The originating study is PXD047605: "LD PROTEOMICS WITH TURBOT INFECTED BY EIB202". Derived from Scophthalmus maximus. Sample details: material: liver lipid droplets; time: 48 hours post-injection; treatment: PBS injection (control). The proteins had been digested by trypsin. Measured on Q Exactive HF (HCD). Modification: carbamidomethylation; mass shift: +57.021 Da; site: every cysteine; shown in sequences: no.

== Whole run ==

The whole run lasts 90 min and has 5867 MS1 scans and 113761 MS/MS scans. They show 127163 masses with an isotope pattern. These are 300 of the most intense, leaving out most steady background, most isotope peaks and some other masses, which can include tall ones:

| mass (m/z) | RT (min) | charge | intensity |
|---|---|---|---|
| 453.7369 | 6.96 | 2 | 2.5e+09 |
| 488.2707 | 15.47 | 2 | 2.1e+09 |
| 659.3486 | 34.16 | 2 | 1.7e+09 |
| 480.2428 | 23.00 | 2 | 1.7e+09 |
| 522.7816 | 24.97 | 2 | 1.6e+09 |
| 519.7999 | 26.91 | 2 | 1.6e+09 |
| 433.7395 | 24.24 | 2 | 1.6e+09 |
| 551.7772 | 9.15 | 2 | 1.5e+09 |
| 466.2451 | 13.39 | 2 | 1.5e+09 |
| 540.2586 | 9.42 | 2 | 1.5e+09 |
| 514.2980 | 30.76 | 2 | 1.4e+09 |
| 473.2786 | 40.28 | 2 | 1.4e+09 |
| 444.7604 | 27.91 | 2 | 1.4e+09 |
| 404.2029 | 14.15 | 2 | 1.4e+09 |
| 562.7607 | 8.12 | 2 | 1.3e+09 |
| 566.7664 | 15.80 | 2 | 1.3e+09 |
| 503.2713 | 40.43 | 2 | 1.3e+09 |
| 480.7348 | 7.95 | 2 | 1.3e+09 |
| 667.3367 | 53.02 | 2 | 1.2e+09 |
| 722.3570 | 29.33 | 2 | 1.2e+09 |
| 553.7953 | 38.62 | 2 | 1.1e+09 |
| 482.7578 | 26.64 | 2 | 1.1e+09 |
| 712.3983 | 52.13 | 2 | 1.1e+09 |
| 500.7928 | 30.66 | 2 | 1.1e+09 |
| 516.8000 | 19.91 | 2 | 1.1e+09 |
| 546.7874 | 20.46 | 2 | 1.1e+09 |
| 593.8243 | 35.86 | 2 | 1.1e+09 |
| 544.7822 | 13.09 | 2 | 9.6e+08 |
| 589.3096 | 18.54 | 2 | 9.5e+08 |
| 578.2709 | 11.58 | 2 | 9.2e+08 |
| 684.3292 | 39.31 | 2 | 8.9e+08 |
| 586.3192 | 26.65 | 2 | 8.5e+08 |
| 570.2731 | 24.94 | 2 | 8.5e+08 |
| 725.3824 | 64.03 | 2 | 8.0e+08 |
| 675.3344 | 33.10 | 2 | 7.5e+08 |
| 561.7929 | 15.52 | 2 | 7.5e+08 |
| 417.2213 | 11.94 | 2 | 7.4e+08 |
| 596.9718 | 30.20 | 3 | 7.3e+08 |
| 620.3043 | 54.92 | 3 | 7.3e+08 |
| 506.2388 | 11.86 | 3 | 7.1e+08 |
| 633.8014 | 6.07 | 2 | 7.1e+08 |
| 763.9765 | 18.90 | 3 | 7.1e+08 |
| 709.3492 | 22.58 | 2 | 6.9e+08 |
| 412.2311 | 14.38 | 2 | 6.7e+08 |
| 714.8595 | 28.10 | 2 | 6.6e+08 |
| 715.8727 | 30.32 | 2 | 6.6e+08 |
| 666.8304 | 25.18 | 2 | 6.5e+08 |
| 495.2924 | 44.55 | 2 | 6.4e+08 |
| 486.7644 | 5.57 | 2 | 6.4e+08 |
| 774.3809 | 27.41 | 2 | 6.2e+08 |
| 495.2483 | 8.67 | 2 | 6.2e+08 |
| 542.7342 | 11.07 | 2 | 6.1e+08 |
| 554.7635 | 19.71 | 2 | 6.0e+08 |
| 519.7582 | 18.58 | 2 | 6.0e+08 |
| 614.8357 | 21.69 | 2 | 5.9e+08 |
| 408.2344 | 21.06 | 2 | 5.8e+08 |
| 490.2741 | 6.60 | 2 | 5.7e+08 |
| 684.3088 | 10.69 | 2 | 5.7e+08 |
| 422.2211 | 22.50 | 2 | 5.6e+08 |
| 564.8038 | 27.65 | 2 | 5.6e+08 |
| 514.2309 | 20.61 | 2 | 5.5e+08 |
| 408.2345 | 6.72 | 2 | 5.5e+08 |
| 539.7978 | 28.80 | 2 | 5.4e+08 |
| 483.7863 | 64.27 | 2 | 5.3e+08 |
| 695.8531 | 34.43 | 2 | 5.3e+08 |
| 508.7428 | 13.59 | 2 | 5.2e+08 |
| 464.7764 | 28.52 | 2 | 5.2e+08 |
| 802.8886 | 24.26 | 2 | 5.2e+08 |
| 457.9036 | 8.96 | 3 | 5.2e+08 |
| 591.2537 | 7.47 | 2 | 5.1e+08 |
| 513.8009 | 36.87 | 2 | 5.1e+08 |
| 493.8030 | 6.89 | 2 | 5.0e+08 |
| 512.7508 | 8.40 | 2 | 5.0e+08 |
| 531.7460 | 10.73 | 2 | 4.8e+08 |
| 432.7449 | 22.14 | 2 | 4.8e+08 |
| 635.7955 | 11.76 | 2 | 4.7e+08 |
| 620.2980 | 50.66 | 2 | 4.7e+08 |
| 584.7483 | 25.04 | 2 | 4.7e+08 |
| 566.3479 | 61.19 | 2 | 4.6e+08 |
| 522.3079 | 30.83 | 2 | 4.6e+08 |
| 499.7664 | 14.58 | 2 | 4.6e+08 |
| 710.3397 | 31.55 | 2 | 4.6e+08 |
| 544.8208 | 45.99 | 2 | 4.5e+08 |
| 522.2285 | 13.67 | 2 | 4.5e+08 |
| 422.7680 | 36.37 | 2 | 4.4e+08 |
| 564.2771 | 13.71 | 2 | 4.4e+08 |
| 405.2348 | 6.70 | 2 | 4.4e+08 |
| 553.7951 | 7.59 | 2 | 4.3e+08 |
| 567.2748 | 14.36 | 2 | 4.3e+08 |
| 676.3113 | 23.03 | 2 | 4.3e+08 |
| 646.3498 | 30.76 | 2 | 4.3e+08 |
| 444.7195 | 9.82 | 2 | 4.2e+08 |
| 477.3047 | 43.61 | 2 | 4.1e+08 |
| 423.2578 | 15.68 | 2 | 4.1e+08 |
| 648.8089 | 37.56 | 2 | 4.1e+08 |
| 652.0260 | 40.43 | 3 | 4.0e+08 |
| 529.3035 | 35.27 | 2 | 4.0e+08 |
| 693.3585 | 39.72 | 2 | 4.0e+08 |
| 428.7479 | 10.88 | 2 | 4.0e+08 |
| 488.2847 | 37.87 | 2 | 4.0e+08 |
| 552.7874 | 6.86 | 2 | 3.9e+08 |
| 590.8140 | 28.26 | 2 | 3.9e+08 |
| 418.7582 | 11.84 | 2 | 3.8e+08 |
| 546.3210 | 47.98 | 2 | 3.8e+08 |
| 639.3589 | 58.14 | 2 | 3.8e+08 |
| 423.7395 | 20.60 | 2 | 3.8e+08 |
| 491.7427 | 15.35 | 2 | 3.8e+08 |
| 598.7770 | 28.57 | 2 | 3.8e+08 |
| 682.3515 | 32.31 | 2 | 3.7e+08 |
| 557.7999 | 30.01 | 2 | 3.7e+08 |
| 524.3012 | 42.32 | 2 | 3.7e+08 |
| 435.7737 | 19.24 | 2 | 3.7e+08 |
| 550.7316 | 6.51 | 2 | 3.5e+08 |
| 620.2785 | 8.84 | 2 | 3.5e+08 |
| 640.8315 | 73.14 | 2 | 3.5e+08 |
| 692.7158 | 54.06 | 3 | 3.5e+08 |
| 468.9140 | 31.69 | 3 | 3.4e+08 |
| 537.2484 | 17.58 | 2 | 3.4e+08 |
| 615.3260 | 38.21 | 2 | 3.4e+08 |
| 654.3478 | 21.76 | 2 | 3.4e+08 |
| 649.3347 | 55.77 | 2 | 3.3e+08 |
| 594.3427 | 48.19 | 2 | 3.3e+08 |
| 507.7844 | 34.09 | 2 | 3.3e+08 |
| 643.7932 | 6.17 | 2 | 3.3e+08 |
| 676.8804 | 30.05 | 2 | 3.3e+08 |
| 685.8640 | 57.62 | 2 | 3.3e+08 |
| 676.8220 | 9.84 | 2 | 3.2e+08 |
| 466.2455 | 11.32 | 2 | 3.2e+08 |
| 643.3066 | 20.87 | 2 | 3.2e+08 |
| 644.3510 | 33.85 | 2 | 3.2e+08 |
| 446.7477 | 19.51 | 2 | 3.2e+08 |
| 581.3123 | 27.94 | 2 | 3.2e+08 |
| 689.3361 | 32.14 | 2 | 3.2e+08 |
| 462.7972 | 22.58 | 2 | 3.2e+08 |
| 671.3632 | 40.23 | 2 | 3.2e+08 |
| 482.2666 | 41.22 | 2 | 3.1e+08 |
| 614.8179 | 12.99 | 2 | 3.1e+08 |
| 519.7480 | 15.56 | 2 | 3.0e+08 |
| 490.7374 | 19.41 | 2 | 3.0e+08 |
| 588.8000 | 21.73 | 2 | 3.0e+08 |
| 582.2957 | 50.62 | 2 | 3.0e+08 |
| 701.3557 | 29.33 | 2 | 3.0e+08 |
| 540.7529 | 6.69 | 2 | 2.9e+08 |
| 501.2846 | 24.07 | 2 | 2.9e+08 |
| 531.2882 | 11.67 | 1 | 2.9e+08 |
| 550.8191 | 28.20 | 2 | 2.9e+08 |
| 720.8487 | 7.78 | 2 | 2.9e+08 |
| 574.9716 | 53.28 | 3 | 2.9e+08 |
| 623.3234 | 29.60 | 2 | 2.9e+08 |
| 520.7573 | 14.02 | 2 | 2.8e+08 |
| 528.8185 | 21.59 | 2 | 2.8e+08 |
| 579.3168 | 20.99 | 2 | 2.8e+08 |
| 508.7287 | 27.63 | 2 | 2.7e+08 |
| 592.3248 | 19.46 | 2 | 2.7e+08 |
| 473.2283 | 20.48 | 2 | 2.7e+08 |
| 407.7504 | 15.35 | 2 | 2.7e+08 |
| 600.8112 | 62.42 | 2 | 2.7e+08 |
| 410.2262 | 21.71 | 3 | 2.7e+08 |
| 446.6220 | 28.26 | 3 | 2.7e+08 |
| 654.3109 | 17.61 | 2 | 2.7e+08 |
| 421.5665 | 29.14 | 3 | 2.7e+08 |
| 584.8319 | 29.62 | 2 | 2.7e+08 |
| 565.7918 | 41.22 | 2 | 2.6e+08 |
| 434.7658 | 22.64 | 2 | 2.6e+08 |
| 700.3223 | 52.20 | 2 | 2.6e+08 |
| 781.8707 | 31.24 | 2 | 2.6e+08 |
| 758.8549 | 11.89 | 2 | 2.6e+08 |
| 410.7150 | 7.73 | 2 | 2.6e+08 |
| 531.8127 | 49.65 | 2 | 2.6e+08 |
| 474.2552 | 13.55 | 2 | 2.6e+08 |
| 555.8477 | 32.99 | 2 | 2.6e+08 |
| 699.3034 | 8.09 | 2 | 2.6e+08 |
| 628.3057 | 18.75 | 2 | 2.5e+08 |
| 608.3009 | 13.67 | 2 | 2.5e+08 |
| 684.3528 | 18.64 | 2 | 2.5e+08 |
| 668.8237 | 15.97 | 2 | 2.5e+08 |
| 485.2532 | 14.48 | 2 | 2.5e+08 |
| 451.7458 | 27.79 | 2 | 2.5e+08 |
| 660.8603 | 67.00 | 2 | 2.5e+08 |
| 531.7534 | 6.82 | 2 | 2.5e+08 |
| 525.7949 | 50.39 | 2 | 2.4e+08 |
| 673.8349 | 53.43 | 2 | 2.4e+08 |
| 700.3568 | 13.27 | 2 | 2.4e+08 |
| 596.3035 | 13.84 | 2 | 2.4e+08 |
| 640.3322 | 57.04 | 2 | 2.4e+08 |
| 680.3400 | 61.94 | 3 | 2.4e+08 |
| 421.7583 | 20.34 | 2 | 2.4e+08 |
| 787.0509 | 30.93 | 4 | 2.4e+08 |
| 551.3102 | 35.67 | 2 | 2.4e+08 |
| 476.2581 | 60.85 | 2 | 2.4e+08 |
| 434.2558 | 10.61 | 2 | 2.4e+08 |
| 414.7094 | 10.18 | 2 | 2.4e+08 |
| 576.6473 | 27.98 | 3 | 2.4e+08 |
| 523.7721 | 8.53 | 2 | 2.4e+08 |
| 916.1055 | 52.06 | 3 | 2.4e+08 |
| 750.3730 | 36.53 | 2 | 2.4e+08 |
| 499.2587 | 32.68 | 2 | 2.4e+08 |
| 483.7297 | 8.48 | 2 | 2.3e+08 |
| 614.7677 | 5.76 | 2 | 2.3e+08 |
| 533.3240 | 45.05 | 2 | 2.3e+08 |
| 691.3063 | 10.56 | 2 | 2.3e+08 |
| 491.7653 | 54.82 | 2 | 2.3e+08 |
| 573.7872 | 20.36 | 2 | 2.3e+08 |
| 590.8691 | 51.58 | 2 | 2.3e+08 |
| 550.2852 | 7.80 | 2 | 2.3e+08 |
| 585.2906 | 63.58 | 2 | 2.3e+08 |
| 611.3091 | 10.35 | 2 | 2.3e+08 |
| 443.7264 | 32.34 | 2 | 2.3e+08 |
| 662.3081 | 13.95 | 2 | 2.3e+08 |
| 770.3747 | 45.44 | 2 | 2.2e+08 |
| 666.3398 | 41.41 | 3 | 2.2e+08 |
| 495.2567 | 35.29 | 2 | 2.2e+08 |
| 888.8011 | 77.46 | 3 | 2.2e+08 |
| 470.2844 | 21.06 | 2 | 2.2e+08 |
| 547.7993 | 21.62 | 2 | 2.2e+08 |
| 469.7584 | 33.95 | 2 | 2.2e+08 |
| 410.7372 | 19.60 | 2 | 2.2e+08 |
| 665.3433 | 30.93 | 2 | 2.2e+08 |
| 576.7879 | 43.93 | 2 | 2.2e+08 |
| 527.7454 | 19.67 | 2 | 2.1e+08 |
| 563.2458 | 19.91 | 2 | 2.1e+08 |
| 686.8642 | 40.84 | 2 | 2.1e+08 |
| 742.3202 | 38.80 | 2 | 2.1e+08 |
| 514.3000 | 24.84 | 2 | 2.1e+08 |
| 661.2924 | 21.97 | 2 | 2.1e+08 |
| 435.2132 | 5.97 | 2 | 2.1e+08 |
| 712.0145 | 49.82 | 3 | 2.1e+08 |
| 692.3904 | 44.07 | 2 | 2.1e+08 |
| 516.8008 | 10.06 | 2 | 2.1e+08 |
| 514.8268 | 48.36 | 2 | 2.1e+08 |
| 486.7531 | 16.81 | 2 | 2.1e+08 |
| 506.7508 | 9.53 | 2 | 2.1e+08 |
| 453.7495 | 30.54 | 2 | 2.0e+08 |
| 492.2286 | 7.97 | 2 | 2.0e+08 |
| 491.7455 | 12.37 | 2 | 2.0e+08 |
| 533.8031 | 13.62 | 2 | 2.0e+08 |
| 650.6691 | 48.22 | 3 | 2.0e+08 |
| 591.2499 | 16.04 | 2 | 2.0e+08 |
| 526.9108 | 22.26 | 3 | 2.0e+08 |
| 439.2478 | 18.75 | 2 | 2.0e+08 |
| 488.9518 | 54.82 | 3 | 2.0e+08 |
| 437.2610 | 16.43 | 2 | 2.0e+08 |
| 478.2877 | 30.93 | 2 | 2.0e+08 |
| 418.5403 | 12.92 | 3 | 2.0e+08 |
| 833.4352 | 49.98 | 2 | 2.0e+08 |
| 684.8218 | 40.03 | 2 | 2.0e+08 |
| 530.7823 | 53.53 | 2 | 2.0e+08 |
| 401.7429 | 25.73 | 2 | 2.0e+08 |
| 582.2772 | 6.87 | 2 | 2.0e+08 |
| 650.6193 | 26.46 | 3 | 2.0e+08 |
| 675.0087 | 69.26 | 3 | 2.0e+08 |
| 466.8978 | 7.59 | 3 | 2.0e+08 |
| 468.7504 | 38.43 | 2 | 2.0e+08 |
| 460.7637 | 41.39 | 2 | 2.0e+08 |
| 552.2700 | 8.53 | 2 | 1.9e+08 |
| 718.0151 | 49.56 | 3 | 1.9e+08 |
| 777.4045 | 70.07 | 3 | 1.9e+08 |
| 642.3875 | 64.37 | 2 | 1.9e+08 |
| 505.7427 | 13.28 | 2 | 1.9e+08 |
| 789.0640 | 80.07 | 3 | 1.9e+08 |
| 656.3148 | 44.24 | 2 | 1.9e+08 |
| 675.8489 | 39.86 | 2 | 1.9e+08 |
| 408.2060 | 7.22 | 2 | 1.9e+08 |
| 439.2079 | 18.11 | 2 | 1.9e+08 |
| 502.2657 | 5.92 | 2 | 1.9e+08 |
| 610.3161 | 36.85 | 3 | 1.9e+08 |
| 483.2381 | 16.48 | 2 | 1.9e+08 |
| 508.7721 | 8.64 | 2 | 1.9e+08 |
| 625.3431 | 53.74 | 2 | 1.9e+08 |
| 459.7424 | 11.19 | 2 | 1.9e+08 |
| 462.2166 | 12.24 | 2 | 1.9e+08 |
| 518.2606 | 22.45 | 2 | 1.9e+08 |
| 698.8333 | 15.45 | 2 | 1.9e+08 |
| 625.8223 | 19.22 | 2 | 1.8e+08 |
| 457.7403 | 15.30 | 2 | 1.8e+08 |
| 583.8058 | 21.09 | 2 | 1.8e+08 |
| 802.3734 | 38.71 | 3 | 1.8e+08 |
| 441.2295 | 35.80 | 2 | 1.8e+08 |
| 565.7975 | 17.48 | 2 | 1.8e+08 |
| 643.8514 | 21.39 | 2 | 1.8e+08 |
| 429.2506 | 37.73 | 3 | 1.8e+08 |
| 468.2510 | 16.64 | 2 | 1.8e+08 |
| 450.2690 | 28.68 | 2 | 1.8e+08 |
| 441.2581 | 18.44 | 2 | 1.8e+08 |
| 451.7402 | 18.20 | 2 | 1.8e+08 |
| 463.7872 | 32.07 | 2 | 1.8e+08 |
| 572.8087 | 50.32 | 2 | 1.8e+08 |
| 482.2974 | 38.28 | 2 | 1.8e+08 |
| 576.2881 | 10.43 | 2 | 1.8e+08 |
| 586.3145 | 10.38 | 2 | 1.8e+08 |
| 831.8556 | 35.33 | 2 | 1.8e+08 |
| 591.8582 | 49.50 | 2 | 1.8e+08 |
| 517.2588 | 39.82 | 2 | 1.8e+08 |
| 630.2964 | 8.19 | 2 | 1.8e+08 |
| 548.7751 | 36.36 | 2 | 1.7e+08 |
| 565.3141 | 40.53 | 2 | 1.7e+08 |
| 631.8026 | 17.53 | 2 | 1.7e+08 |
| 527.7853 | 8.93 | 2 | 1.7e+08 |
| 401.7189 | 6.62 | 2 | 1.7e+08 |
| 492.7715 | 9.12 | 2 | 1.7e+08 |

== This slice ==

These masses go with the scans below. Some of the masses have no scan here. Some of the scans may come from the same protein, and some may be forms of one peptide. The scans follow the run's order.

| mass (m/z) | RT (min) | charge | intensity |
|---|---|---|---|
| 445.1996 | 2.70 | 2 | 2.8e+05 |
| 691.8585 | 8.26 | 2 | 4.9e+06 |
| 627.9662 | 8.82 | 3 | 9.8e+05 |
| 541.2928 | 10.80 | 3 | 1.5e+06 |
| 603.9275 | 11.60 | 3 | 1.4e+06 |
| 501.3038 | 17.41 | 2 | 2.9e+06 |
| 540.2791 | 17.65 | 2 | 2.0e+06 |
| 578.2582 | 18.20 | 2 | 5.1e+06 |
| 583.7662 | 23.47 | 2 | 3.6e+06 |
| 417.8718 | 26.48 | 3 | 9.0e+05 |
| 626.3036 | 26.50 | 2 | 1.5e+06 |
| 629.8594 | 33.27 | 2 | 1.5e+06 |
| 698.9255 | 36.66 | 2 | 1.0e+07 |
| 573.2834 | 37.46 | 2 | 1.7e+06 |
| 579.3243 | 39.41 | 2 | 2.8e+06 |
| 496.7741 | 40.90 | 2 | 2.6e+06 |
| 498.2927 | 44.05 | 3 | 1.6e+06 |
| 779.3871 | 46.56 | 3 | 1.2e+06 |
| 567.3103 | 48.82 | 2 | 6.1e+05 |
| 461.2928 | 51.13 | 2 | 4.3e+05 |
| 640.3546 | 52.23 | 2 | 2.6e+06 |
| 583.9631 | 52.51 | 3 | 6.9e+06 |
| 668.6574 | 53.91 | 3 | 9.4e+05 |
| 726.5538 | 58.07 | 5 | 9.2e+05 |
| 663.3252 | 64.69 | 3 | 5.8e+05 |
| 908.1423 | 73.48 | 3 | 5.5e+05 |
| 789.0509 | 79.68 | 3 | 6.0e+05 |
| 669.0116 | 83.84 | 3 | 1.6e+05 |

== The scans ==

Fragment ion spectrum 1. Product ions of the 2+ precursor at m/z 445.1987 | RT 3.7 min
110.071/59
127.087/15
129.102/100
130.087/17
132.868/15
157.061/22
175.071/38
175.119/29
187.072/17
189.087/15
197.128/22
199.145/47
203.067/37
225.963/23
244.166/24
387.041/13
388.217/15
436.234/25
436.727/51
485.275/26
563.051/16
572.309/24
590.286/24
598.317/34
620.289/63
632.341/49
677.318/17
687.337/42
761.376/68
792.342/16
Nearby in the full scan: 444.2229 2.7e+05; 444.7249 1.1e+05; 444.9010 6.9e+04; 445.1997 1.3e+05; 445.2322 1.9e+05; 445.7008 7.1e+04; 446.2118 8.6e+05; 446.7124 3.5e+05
Proposed peptide: SDDSPGSPK (99%)
Identified fragments: y1-H2O 129.10 | y1-NH3 130.09 | a2 175.07 | b2 203.07 | y2 244.17 | y4 388.22 | y5 485.28 | y6 572.31 | y7 687.34

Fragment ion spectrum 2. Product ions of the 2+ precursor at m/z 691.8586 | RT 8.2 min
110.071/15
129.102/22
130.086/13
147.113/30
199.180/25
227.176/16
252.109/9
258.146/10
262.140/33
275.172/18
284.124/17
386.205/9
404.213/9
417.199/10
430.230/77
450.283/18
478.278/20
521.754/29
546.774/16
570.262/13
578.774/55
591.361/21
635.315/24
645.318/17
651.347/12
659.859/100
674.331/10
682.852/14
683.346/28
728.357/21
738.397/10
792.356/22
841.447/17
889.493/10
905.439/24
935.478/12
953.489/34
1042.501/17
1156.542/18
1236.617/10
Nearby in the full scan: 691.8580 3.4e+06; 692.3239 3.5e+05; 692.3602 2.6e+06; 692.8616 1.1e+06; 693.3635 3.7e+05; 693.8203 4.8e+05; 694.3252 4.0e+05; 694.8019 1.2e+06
Proposed peptide: unknown

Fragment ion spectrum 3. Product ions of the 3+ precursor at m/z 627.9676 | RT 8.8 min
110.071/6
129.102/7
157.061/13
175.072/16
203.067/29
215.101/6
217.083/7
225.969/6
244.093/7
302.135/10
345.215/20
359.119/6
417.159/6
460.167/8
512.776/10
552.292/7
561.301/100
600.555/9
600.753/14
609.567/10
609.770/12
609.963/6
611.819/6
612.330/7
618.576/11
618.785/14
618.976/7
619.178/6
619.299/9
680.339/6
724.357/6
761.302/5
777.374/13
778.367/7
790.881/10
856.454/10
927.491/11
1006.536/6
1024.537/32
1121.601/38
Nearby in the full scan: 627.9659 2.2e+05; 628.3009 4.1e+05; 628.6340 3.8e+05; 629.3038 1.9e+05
Proposed peptide: SDVDGADTPPASSTVHPTK (99%)
Identified fragments: immonium H 110.07 | y1-H2O 129.10 | a2 175.07 | b2 203.07 | int DV 215.10 | int DT 217.08 | int DGA 244.09 | b3 302.14 | y3 345.22 | int DGAD 359.12 | b4 417.16 | y10²⁺ 512.78 | y11-H2O²⁺ 552.29 | y11²⁺ 561.30 | y12²⁺ 611.82 | y15-H2O²⁺ 724.36 | b8 761.30 | y16²⁺ 790.88 | y8 856.45 | y9 927.49 | y10-H2O 1006.54 | y10 1024.54 | y11 1121.60

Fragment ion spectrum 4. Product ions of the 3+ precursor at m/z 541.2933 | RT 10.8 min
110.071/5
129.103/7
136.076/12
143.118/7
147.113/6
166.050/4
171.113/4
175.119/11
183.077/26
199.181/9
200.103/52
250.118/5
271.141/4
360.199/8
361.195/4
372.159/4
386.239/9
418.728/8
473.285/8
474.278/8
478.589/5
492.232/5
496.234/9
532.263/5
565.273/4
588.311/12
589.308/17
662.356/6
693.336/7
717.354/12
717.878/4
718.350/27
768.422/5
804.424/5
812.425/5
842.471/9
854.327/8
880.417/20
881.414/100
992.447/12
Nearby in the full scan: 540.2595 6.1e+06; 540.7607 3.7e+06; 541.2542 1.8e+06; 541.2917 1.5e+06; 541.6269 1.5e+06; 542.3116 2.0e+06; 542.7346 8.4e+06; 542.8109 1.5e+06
Proposed peptide: VAQAAQLQSVHENVK (65%)
Identified fragments: immonium H 110.07 | y1-H2O 129.10 | a2 143.12 | y1 147.11 | b2 171.11 | y12²⁺ 662.36 | y13-NH3²⁺ 717.88 | y7 812.43

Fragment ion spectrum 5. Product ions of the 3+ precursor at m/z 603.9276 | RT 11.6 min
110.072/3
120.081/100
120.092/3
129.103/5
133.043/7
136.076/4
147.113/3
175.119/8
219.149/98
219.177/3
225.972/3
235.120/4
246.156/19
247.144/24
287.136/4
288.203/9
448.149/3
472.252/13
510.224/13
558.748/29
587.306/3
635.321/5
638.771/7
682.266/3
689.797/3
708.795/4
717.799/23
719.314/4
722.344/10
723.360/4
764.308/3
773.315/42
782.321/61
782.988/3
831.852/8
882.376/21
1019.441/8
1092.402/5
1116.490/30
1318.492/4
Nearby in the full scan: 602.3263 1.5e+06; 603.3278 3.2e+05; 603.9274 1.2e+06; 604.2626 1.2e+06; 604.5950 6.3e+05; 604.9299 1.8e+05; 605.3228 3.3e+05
Proposed peptide: FVEGTCPHCSYPEAR (99%)
Identified fragments: immonium H 110.07 | immonium F 120.08 | immonium C(cam) 133.04 | immonium Y 136.08 | y1 175.12 | a2 219.15 | int PH 235.12 | y2 246.16 | b2 247.14 | int EGTC 448.15 | y4 472.25 | y8²⁺ 510.22 | y9²⁺ 558.75 | y5 635.32 | y10²⁺ 638.77 | y12-H2O²⁺ 708.80 | y12²⁺ 717.80 | y6 722.34 | y13²⁺ 782.32 | y14²⁺ 831.85 | y7 882.38 | y8 1019.44 | y9 1116.49

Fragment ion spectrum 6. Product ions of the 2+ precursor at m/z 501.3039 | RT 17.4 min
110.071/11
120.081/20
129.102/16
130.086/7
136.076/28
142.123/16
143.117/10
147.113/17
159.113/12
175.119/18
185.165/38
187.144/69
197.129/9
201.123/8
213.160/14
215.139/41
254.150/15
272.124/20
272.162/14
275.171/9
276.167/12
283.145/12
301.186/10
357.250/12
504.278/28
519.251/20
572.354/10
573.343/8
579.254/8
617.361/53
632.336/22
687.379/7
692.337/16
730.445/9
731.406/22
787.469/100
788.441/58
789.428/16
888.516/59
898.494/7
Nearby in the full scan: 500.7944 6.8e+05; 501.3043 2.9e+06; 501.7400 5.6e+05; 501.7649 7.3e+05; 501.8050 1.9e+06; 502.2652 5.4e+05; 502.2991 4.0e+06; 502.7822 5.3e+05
Proposed peptide: ITGIITQGAK (98%)
Identified fragments: y1-H2O 129.10 | y1-NH3 130.09 | y1 147.11 | a2 187.14 | b2-H2O 197.13 | y2-NH3 201.12 | b2 215.14 | b3-H2O 254.15 | b3 272.16 | y3 275.17 | y5 504.28 | y6 617.36 | y7 730.45 | y8 787.47 | y9 888.52

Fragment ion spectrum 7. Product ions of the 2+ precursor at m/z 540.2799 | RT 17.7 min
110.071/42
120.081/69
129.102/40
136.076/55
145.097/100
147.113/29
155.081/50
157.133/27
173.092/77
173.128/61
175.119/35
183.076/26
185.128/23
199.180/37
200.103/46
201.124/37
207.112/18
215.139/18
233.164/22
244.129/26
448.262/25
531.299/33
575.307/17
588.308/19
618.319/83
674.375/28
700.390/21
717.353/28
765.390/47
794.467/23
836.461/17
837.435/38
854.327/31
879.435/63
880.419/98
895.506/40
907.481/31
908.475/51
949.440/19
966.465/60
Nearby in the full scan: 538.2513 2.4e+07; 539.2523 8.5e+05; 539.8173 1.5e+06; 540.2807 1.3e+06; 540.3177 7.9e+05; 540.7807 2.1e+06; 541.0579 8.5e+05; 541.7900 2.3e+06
Proposed peptide: LSNFSEINR (95%)
Identified fragments: immonium F 120.08 | a2 173.13 | y1 175.12 | b2 201.12 | y5 618.32 | y6 765.39 | y7 879.44 | y8-NH3 949.44 | y8 966.47

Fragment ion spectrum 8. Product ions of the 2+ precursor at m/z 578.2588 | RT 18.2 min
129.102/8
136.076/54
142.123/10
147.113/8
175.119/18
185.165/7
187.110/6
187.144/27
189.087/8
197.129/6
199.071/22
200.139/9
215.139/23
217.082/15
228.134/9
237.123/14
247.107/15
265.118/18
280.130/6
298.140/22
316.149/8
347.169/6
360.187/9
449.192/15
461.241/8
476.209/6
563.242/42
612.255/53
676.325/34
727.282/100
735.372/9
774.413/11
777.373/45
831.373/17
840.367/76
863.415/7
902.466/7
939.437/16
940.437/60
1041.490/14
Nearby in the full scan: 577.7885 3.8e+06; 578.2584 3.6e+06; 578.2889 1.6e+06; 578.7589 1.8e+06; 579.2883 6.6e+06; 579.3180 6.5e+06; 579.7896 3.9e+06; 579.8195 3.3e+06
Proposed peptide: ESVLDYCNR (99%)
Identified fragments: immonium Y 136.08 | y1 175.12 | a2 189.09 | b2-H2O 199.07 | b2 217.08 | b3-H2O 298.14 | b3 316.15 | y3 449.19 | y4 612.26 | y5 727.28 | y6 840.37 | y7 939.44
Another precursor seems to contribute: LTYTISEGDR (2+), giving b2 215.14 | y3 347.17 | y4 476.21 | y5 563.24 | y6 676.33 | y7 777.37 | y8 940.44 | y9 1041.49

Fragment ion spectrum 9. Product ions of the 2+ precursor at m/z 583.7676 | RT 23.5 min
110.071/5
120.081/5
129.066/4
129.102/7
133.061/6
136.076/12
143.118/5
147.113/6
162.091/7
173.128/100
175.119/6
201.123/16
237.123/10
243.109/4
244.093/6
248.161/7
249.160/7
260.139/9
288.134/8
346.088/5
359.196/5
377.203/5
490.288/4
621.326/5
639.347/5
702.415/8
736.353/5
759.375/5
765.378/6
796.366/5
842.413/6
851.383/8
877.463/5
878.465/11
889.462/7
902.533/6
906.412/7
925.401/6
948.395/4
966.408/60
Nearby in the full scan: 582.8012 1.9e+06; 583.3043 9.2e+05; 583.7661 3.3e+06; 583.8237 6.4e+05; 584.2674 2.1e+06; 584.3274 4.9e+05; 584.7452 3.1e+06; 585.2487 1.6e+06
Proposed peptide: SIDDDMLETK (99%)
Identified fragments: y1-H2O 129.10 | y1 147.11 | a2 173.13 | b2 201.12 | y2 248.16 | int DDD 346.09 | y3-H2O 359.20 | y3 377.20 | y4 490.29 | y5 621.33 | y6 736.35 | y7 851.38 | y8-H2O 948.40 | y8 966.41

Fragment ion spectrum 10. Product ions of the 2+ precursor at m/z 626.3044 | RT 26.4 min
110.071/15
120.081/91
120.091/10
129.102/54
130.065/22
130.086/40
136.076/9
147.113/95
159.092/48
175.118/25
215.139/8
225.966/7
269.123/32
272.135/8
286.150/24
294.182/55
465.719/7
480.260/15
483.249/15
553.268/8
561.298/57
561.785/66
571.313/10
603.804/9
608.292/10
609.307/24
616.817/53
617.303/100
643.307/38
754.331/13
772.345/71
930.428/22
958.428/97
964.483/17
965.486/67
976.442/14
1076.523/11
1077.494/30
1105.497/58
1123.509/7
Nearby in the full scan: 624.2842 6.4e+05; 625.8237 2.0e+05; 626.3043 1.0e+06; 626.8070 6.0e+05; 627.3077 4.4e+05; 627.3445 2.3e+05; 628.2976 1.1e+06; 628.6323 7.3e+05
Proposed peptide: EIREDEWFK (90%)
Identified fragments: immonium F 120.08 | y1-H2O 129.10 | y1-NH3 130.09 | y1 147.11 | immonium W 159.09 | a2 215.14 | int RE 286.15 | y2 294.18 | y3 480.26 | y8-NH3²⁺ 553.27 | y8²⁺ 561.79 | y4 609.31 | precursor-H2O²⁺ 617.30 | b5 643.31 | b6-H2O 754.33 | b6 772.35 | a7 930.43 | b7 958.43 | a8 1077.49 | b8 1105.50

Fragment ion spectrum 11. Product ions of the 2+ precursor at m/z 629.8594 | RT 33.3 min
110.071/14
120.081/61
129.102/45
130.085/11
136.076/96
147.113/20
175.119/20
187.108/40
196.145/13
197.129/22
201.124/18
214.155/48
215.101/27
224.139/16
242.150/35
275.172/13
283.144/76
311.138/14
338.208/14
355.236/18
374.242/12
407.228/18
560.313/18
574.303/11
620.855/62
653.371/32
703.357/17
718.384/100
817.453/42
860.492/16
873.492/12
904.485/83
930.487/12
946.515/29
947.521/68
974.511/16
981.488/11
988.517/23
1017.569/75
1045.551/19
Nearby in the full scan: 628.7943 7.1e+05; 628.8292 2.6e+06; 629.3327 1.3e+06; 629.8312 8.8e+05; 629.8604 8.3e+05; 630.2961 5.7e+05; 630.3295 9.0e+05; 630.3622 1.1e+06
Proposed peptide: QLLSVSASGLQR (99%)
Identified fragments: y1 175.12 | int SV 187.11 | int LS 201.12 | a2 214.16 | b2-H2O 224.14 | b2 242.15 | b3-NH3 338.21 | b3 355.24 | y5 560.31 | precursor-H2O²⁺ 620.86 | y7 718.38 | y8 817.45 | y9 904.49 | y10 1017.57

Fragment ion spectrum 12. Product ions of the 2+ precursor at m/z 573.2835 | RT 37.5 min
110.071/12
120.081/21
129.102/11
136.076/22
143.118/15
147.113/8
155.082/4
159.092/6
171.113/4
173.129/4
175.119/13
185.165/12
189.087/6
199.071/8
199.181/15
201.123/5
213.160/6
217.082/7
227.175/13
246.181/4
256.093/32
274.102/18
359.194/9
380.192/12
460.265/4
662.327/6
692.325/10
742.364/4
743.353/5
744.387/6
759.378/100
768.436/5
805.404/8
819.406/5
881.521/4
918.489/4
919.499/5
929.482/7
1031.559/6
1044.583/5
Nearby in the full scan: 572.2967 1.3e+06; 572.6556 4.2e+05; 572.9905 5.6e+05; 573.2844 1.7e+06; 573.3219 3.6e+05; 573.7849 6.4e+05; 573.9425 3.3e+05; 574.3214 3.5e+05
Proposed peptide: DTGIPSDVWR (99%)
Identified fragments: int GI-CO 143.12 | immonium W 159.09 | int GI 171.11 | y1 175.12 | a2 189.09 | b2-H2O 199.07 | b2 217.08 | b3-H2O 256.09 | b3 274.10 | y6²⁺ 380.19 | y3 460.27 | y5 662.33 | y6 759.38 | y8 929.48

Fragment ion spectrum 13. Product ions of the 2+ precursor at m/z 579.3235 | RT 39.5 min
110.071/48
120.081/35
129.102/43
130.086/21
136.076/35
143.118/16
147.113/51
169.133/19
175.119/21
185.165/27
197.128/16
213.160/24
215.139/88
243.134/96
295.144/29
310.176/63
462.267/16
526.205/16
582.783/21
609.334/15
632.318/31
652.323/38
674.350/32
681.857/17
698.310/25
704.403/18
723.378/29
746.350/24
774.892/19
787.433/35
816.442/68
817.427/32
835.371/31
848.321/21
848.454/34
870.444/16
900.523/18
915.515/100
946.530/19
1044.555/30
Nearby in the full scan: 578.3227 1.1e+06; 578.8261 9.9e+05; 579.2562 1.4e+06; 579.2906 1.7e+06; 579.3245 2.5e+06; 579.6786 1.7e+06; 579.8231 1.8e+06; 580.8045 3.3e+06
Proposed peptide: LEVDQIEALK (90%)
Identified fragments: y1-H2O 129.10 | y1-NH3 130.09 | y1 147.11 | a2 215.14 | b2 243.13 | y7 816.44 | y8 915.52 | y9 1044.56

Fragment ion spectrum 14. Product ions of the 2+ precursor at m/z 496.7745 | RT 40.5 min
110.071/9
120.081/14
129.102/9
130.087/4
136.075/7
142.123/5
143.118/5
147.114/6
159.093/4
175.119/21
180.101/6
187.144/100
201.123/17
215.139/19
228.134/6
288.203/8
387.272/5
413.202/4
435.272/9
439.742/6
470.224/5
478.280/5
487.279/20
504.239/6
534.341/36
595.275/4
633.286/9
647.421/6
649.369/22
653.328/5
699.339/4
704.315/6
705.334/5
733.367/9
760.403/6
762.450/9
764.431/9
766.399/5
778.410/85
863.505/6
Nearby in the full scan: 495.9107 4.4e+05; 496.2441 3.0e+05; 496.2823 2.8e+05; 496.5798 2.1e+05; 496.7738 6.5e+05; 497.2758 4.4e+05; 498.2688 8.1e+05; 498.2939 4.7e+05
Proposed peptide: TIEDVFIR (50%) or TLEDVFLR (50%)
Leucine and isoleucine cannot be told apart here.
Identified fragments for the first candidate: immonium F 120.08 | y1 175.12 | a2 187.14 | b2 215.14 | y2 288.20 | y3 435.27 | y4 534.34 | y5 649.37 | y6-H2O 760.40 | y6 778.41

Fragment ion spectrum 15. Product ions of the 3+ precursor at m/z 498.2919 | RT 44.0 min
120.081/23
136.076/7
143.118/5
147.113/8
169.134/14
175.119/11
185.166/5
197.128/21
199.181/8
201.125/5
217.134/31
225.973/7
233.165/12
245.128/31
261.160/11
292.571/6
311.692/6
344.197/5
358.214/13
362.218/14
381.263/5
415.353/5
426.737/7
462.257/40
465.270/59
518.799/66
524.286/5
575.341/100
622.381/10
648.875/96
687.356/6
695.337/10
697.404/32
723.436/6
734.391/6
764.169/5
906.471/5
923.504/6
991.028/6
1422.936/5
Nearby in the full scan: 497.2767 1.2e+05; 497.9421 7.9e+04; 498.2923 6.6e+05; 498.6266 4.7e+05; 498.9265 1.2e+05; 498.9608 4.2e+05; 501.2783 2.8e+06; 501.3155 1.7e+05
Proposed peptide: VPFLLAETPPRPR (99%)
Identified fragments: immonium F 120.08 | a2 169.13 | y1 175.12 | b2 197.13 | int PF-CO 217.13 | int FL-CO 233.17 | int PF 245.13 | int FL 261.16 | y5²⁺ 311.69 | b3 344.20 | int PFL 358.21 | y6²⁺ 362.22 | y7²⁺ 426.74 | y8²⁺ 462.26 | y12³⁺ 465.27 | y9²⁺ 518.80 | y10²⁺ 575.34 | y5 622.38 | y11²⁺ 648.88 | y12²⁺ 697.40 | y8-NH3 906.47 | y8 923.50

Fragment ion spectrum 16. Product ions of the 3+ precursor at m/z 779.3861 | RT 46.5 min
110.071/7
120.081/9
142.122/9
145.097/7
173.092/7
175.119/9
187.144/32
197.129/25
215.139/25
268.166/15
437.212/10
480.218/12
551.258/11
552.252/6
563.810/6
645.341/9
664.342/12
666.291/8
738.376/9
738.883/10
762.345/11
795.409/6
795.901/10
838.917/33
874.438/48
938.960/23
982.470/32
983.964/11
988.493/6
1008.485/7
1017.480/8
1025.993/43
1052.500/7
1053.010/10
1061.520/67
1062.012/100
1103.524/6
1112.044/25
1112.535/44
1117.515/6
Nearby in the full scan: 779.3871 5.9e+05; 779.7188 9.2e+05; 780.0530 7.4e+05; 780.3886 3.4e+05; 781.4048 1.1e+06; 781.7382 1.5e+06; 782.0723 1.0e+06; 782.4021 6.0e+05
Proposed peptide: ITASSEASNWYSGPWRPSLAR (99%)
Identified fragments: int TA-CO 145.10 | int TA 173.09 | y1 175.12 | a2 187.14 | b2-H2O 197.13 | b2 215.14 | b3-H2O 268.17 | y10²⁺ 563.81 | y11²⁺ 645.34 | y12²⁺ 738.38 | y12²⁺ 13C 738.88 | y13²⁺ 795.41 | y14²⁺ 838.92 | y15²⁺ 874.44 | y16²⁺ 938.96 | y17²⁺ 982.47 | y18-NH3²⁺ 1017.48 | y18²⁺ 1025.99 | y19-H2O²⁺ 1052.50 | y19-NH3²⁺ 1053.01 | y19²⁺ 1061.52 | y20-NH3²⁺ 1103.52 | y20²⁺ 1112.04

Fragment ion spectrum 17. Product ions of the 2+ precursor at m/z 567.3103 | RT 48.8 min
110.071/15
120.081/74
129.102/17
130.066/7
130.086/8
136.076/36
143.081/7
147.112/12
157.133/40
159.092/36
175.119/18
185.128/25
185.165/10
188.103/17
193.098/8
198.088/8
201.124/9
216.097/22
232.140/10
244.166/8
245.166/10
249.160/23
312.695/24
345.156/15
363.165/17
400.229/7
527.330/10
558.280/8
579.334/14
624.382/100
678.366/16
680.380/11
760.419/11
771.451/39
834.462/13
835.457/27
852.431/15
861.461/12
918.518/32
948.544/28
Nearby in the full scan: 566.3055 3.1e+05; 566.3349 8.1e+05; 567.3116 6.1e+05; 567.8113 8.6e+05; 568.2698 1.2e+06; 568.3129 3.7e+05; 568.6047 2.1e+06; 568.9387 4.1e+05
Proposed peptide: NTFFPPVVGR (95%)
Identified fragments: immonium F 120.08 | y1 175.12 | a2 188.10 | b2-H2O 198.09 | b2 216.10 | y2 232.14 | y6²⁺ 312.70 | b3-H2O 345.16 | b3 363.17 | y5 527.33 | y6 624.38 | y7 771.45 | y8 918.52

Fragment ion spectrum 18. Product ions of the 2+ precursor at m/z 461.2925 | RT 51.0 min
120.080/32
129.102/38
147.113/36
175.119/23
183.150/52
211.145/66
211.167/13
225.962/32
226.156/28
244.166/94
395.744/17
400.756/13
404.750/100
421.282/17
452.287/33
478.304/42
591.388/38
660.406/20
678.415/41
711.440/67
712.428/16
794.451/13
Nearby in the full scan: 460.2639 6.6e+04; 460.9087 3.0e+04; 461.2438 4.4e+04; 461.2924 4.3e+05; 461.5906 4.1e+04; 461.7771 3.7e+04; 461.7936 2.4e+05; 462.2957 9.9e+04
Proposed peptide: not identified

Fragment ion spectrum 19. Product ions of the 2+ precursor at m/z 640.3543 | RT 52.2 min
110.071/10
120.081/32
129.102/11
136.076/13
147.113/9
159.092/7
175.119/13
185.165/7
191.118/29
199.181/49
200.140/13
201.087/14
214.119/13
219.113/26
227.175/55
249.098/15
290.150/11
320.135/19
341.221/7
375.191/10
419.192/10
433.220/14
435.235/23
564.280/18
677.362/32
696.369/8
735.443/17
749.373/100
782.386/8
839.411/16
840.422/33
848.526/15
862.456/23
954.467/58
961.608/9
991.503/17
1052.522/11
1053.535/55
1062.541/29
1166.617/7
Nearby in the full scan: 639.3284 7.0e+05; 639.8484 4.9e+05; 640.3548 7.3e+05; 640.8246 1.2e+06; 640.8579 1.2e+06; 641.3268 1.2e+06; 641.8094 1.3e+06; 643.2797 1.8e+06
Proposed peptide: LLVNYLEPYR (99%)
Identified fragments: immonium Y 136.08 | y1 175.12 | a2 199.18 | int VN 214.12 | b2 227.18 | y3 435.24 | y4 564.28 | y5 677.36 | y6 840.42 | y7 954.47 | y8 1053.54 | y9 1166.62
Another precursor seems to contribute: LLNVGYMEALR (2+), giving b3 341.22 | y6 782.39 | y7 839.41 | y9 1052.52

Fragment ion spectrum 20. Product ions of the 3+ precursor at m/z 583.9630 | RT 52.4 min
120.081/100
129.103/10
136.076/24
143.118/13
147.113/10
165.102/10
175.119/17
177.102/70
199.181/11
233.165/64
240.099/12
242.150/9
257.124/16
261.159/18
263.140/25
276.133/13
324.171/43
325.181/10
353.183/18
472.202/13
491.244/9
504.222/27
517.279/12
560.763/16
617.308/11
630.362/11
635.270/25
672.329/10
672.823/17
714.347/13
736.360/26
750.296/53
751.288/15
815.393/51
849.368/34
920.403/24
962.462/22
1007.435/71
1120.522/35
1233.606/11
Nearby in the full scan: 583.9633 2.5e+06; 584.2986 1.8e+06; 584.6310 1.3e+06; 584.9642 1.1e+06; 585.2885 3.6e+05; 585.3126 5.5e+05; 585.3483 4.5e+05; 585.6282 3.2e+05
Proposed peptide: LFQQIISAVDYCHR (99%)
Identified fragments: immonium F 120.08 | immonium Y 136.08 | y1 175.12 | a2 233.17 | int QI 242.15 | int QQ 257.12 | b2 261.16 | int FQ 276.13 | y3 472.20 | y8²⁺ 504.22 | b4 517.28 | y9²⁺ 560.76 | y10²⁺ 617.31 | b5 630.36 | y4 635.27 | y11-H2O²⁺ 672.33 | y11-NH3²⁺ 672.82 | y12-H2O²⁺ 736.36 | y5 750.30 | y6 849.37 | y7 920.40 | y8 1007.44 | y9 1120.52 | y10 1233.61

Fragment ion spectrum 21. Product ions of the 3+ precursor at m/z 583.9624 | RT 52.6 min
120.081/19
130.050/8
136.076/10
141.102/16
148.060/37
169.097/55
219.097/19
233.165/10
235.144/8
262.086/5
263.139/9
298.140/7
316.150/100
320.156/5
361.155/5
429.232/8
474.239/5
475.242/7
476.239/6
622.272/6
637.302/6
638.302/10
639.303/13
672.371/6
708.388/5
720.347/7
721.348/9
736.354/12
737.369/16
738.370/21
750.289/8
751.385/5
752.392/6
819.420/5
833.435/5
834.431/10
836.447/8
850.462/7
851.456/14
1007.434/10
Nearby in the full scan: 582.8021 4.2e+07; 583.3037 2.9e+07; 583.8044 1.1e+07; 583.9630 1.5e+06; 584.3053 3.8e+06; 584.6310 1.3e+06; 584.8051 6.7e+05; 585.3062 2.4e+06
Proposed peptide: LFQQIISAVDYCHR (60%)
Identified fragments: immonium F 120.08 | immonium Y 136.08 | a2 233.17 | y12-H2O²⁺ 736.35 | y5 750.29 | y8 1007.43

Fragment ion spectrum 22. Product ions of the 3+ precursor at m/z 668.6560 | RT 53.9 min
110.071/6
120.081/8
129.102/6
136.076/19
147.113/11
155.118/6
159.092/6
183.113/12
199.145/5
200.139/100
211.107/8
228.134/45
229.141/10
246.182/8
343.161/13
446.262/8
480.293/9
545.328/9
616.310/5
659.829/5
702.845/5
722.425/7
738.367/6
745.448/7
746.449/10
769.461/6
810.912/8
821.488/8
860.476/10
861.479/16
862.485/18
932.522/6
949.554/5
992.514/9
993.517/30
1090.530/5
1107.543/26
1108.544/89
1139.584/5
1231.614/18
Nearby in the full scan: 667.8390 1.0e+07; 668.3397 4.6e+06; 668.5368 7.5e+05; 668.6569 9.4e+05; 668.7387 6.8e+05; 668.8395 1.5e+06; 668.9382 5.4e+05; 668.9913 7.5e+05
Proposed peptide: YNDM[+15.9949]SEWLQVELPHVK (90%)
Identified fragments: immonium H 110.07 | y1-H2O 129.10 | immonium Y 136.08 | y1 147.11 | immonium W 159.09 | y2 246.18 | y4 480.29 | y6 722.43 | y7 821.49 | y8-NH3 932.52 | y8 949.55
Another precursor seems to contribute: NLDMDSIVAEVK (2+), giving b2 228.13 | b3 343.16 | y4 446.26 | y5 545.33 | y7 745.45 | y8 860.48

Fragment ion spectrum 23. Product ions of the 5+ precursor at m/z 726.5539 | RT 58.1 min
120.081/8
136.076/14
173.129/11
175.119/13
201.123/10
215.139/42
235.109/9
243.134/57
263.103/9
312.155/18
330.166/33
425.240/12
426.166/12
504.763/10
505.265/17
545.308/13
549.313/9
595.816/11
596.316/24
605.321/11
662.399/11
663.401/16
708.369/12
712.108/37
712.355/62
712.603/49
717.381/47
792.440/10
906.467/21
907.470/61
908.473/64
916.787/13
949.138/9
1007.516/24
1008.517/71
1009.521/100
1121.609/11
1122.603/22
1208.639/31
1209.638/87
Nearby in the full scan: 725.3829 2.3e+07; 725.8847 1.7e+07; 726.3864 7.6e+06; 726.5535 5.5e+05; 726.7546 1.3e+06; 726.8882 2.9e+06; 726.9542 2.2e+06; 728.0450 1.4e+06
Proposed peptide: DFYLASSPPDSFLEEHMTSSGAAVAGVVKPHPER (60%)
Identified fragments: immonium F 120.08 | immonium Y 136.08 | y1 175.12 | a2 235.11 | b2 263.10 | b3 426.17 | y10²⁺ 545.31 | y26³⁺ 916.79 | y27³⁺ 949.14
Another precursor seems to contribute: LESLTDEINFLR (2+), giving b2 243.13 | b3 330.17 | y4 549.31 | y5 662.40 | y7 906.47 | y8 1007.52

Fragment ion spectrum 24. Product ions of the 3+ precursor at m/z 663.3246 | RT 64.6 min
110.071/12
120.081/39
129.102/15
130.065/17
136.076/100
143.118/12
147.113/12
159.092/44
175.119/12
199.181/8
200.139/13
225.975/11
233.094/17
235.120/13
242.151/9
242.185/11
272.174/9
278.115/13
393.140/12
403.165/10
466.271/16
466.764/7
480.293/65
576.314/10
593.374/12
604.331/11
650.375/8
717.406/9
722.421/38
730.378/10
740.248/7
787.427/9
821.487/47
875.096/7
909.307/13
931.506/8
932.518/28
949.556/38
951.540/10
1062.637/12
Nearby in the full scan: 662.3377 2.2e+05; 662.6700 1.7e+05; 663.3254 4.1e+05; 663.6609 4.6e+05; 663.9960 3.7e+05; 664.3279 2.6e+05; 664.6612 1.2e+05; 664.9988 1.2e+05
Relative to scan 22, this peptide measures about 15.99 Da lighter. Recurring here: that scan's y1, y4, y6, y7 and y8.
Proposed peptide: YNDMSEWLQVELPHVK (99%)
Identified fragments: immonium H 110.07 | y1-H2O 129.10 | immonium Y 136.08 | y1 147.11 | immonium W 159.09 | int PH 235.12 | int LQ 242.15 | b2 278.12 | b3 393.14 | int SEW 403.17 | y8-H2O²⁺ 466.27 | y8-NH3²⁺ 466.76 | y4 480.29 | y5 593.37 | y6 722.42 | b6 740.25 | y7 821.49 | b7-NH3 909.31 | y8-NH3 932.52 | y8 949.56 | y9 1062.64

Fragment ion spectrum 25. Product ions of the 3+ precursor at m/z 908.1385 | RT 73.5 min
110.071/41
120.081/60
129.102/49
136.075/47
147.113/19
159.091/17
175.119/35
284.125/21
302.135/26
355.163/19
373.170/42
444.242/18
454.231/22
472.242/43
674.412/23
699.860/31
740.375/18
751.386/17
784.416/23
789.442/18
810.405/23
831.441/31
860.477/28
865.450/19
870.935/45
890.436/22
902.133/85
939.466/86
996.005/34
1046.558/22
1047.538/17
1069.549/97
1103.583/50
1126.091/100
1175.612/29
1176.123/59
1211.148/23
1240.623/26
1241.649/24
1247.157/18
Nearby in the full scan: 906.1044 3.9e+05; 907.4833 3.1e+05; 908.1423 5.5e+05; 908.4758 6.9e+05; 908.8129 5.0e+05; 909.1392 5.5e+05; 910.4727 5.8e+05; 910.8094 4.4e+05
Proposed peptide: ETAAVIFLHGLGDTGHGWADTLTAIR (99%)
Identified fragments: immonium H 110.07 | immonium F 120.08 | immonium W 159.09 | y1 175.12 | b3-H2O 284.13 | b3 302.14 | b4-H2O 355.16 | b4 373.17 | a5 444.24 | b5-H2O 454.23 | b5 472.24 | y6 674.41 | y13²⁺ 699.86 | y7 789.44 | b16²⁺ 810.41 | y24³⁺ 831.44 | y8 860.48 | y17²⁺ 870.94 | precursor-H2O³⁺ 902.13 | y18²⁺ 939.47 | y19²⁺ 996.01 | y9 1046.56 | y20²⁺ 1069.55 | y10 1103.58 | y21²⁺ 1126.09 | y22²⁺ 1175.61 | y22²⁺ 13C 1176.12 | y23²⁺ 1211.15 | y11 1240.62

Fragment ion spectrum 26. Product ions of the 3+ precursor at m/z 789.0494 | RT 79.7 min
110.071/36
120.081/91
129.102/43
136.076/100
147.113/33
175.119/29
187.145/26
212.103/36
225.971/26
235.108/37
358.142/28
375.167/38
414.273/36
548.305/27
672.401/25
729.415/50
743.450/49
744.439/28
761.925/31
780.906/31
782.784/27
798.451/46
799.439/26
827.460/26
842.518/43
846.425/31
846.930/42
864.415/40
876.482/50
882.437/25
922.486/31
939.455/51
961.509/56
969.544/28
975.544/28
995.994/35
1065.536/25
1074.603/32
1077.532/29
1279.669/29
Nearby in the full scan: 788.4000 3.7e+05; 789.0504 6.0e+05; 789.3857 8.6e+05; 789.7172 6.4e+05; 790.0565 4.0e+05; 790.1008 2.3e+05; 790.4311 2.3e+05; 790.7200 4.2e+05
Proposed peptide: NPYLDAMEEDILYHLSLSNK (99%)
Identified fragments: immonium H 110.07 | y1-H2O 129.10 | immonium Y 136.08 | y1 147.11 | b2 212.10 | b3-NH3 358.14 | b3 375.17 | y5 548.31 | y13²⁺ 780.91 | y7 798.45 | y14²⁺ 846.43 | y14²⁺ 13C 846.93 | y16²⁺ 939.46 | y8 961.51 | y17²⁺ 995.99 | y9 1074.60 | y18²⁺ 1077.53

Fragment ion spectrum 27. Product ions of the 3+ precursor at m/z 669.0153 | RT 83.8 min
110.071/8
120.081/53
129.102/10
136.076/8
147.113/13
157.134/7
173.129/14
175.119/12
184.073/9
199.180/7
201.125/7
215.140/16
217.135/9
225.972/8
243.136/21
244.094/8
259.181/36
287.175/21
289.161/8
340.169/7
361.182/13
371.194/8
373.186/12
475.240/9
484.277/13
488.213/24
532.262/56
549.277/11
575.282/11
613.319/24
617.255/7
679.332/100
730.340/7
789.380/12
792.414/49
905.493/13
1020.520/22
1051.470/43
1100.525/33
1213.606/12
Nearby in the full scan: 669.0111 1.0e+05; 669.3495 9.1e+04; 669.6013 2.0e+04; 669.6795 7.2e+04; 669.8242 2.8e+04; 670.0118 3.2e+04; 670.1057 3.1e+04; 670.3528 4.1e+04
Proposed peptide: LEAGIEPFQDLIFGWNR (90%)
Identified fragments: immonium F 120.08 | y1 175.12 | a2 215.14 | b2 243.14 | int QD 244.09 | y2 289.16 | y5²⁺ 340.17 | b4 371.19 | int PFQ 373.19 | y3 475.24 | b5 484.28 | int PFQD 488.21 | y4 532.26 | b6 613.32 | y5 679.33 | y6 792.41 | y7 905.49 | y8 1020.52 | b10 1100.53 | b11 1213.61

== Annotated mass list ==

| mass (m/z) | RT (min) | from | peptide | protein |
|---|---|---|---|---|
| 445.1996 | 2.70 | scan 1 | SDDSPGSPK | Translocation protein SEC62 (A0A6A4TQW8) |
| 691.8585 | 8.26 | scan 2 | not assigned | - |
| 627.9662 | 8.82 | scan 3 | SDVDGADTPPASSTVHPTK | prkaa1 |
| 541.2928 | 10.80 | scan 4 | VAQAAQLQSVHENVK (uncertain) | Putative nucleoporin p58/p45-like (A0A2U9CY94), if the peptide is right |
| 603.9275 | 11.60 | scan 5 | FVEGTCPHCSYPEAR | MARS1 |
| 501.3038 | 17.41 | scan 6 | ITGIITQGAK | ferroxidase (A0A8D3AH48) |
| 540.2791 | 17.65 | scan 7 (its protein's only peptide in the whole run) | LSNFSEINR | Ig-like domain-containing protein (A0A6A4S0R9) (rests on one peptide) |
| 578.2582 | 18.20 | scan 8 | ESVLDYCNR | Translocation protein SEC62 (A0A6A4TQW8) |
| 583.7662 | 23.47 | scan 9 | SIDDDMLETK | prkaa1 |
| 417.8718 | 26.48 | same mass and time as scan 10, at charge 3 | EIREDEWFK | prkaa1 |
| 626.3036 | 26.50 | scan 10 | EIREDEWFK | prkaa1 |
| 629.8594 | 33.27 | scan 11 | QLLSVSASGLQR | Putative nucleoporin p58/p45-like (A0A2U9CY94) |
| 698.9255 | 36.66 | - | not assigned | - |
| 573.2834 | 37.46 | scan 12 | DTGIPSDVWR | MARS1 |
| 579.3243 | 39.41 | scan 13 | LEVDQIEALK | MARS1 |
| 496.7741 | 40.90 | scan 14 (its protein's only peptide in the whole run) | TIEDVFIR (I or L uncertain) | Cholesterol transporter ABCA5 (A0A2U9CNK8) (rests on one peptide) |
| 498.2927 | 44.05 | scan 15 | VPFLLAETPPRPR | prkaa1 |
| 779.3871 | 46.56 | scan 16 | ITASSEASNWYSGPWRPSLAR | ferroxidase (A0A8D3AH48) |
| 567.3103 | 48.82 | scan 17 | NTFFPPVVGR | ferroxidase (A0A8D3AH48) |
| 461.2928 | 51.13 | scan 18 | not assigned | - |
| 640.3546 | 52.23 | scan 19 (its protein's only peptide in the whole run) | LLVNYLEPYR | Galactocerebrosidase (A0A2U9CK22) (rests on one peptide) |
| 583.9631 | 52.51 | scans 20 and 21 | LFQQIISAVDYCHR | prkaa1 |
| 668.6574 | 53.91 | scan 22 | YNDM[+15.9949]SEWLQVELPHVK | ferroxidase (A0A8D3AH48) |
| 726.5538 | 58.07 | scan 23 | DFYLASSPPDSFLEEHMTSSGAAVAGVVKPHPER (uncertain) | prkaa1, if the peptide is right |
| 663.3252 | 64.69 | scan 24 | YNDMSEWLQVELPHVK | ferroxidase (A0A8D3AH48) |
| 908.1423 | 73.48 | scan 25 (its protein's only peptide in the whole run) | ETAAVIFLHGLGDTGHGWADTLTAIR | palmitoyl-protein hydrolase (A0A6A4RY59) (rests on one peptide) |
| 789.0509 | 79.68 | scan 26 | NPYLDAMEEDILYHLSLSNK | UPP2 |
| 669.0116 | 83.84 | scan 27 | LEAGIEPFQDLIFGWNR | Nondiscriminating glutamyl-tRNA synthetase EARS2, mitochondrial (A0A6A4SZ52) |

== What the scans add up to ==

- Scans 1 and 8: 2 peptides of Translocation protein SEC62 (F2P81_000391, A0A6A4TQW8). These scans cover residues 131-139 and 208-216 of its 490 residues.
- Scans 3, 9, 10, 15 and 20: 5 peptides of 5'-AMP-activated protein kinase catalytic subunit alpha-1 (prkaa1, A0A8D3EC59). These scans cover residues 120-133, 262-270, 374-386, 476-485 and 506-524 of its 600 residues. Scans 21 and 23 may belong here too.
- Scans 5, 12 and 13: 3 peptides of Methionine--tRNA ligase, cytoplasmic (MARS1, A0A8D3AM28). These scans cover residues 402-416, 611-620 and 810-819 of its 929 residues.
- Scans 6, 16, 17, 22 and 24: 4 peptides of ferroxidase (f5, A0A8D3AH48). These scans cover residues 1865-1874, 1917-1937, 1951-1966 and 1968-1977 of its 2060 residues.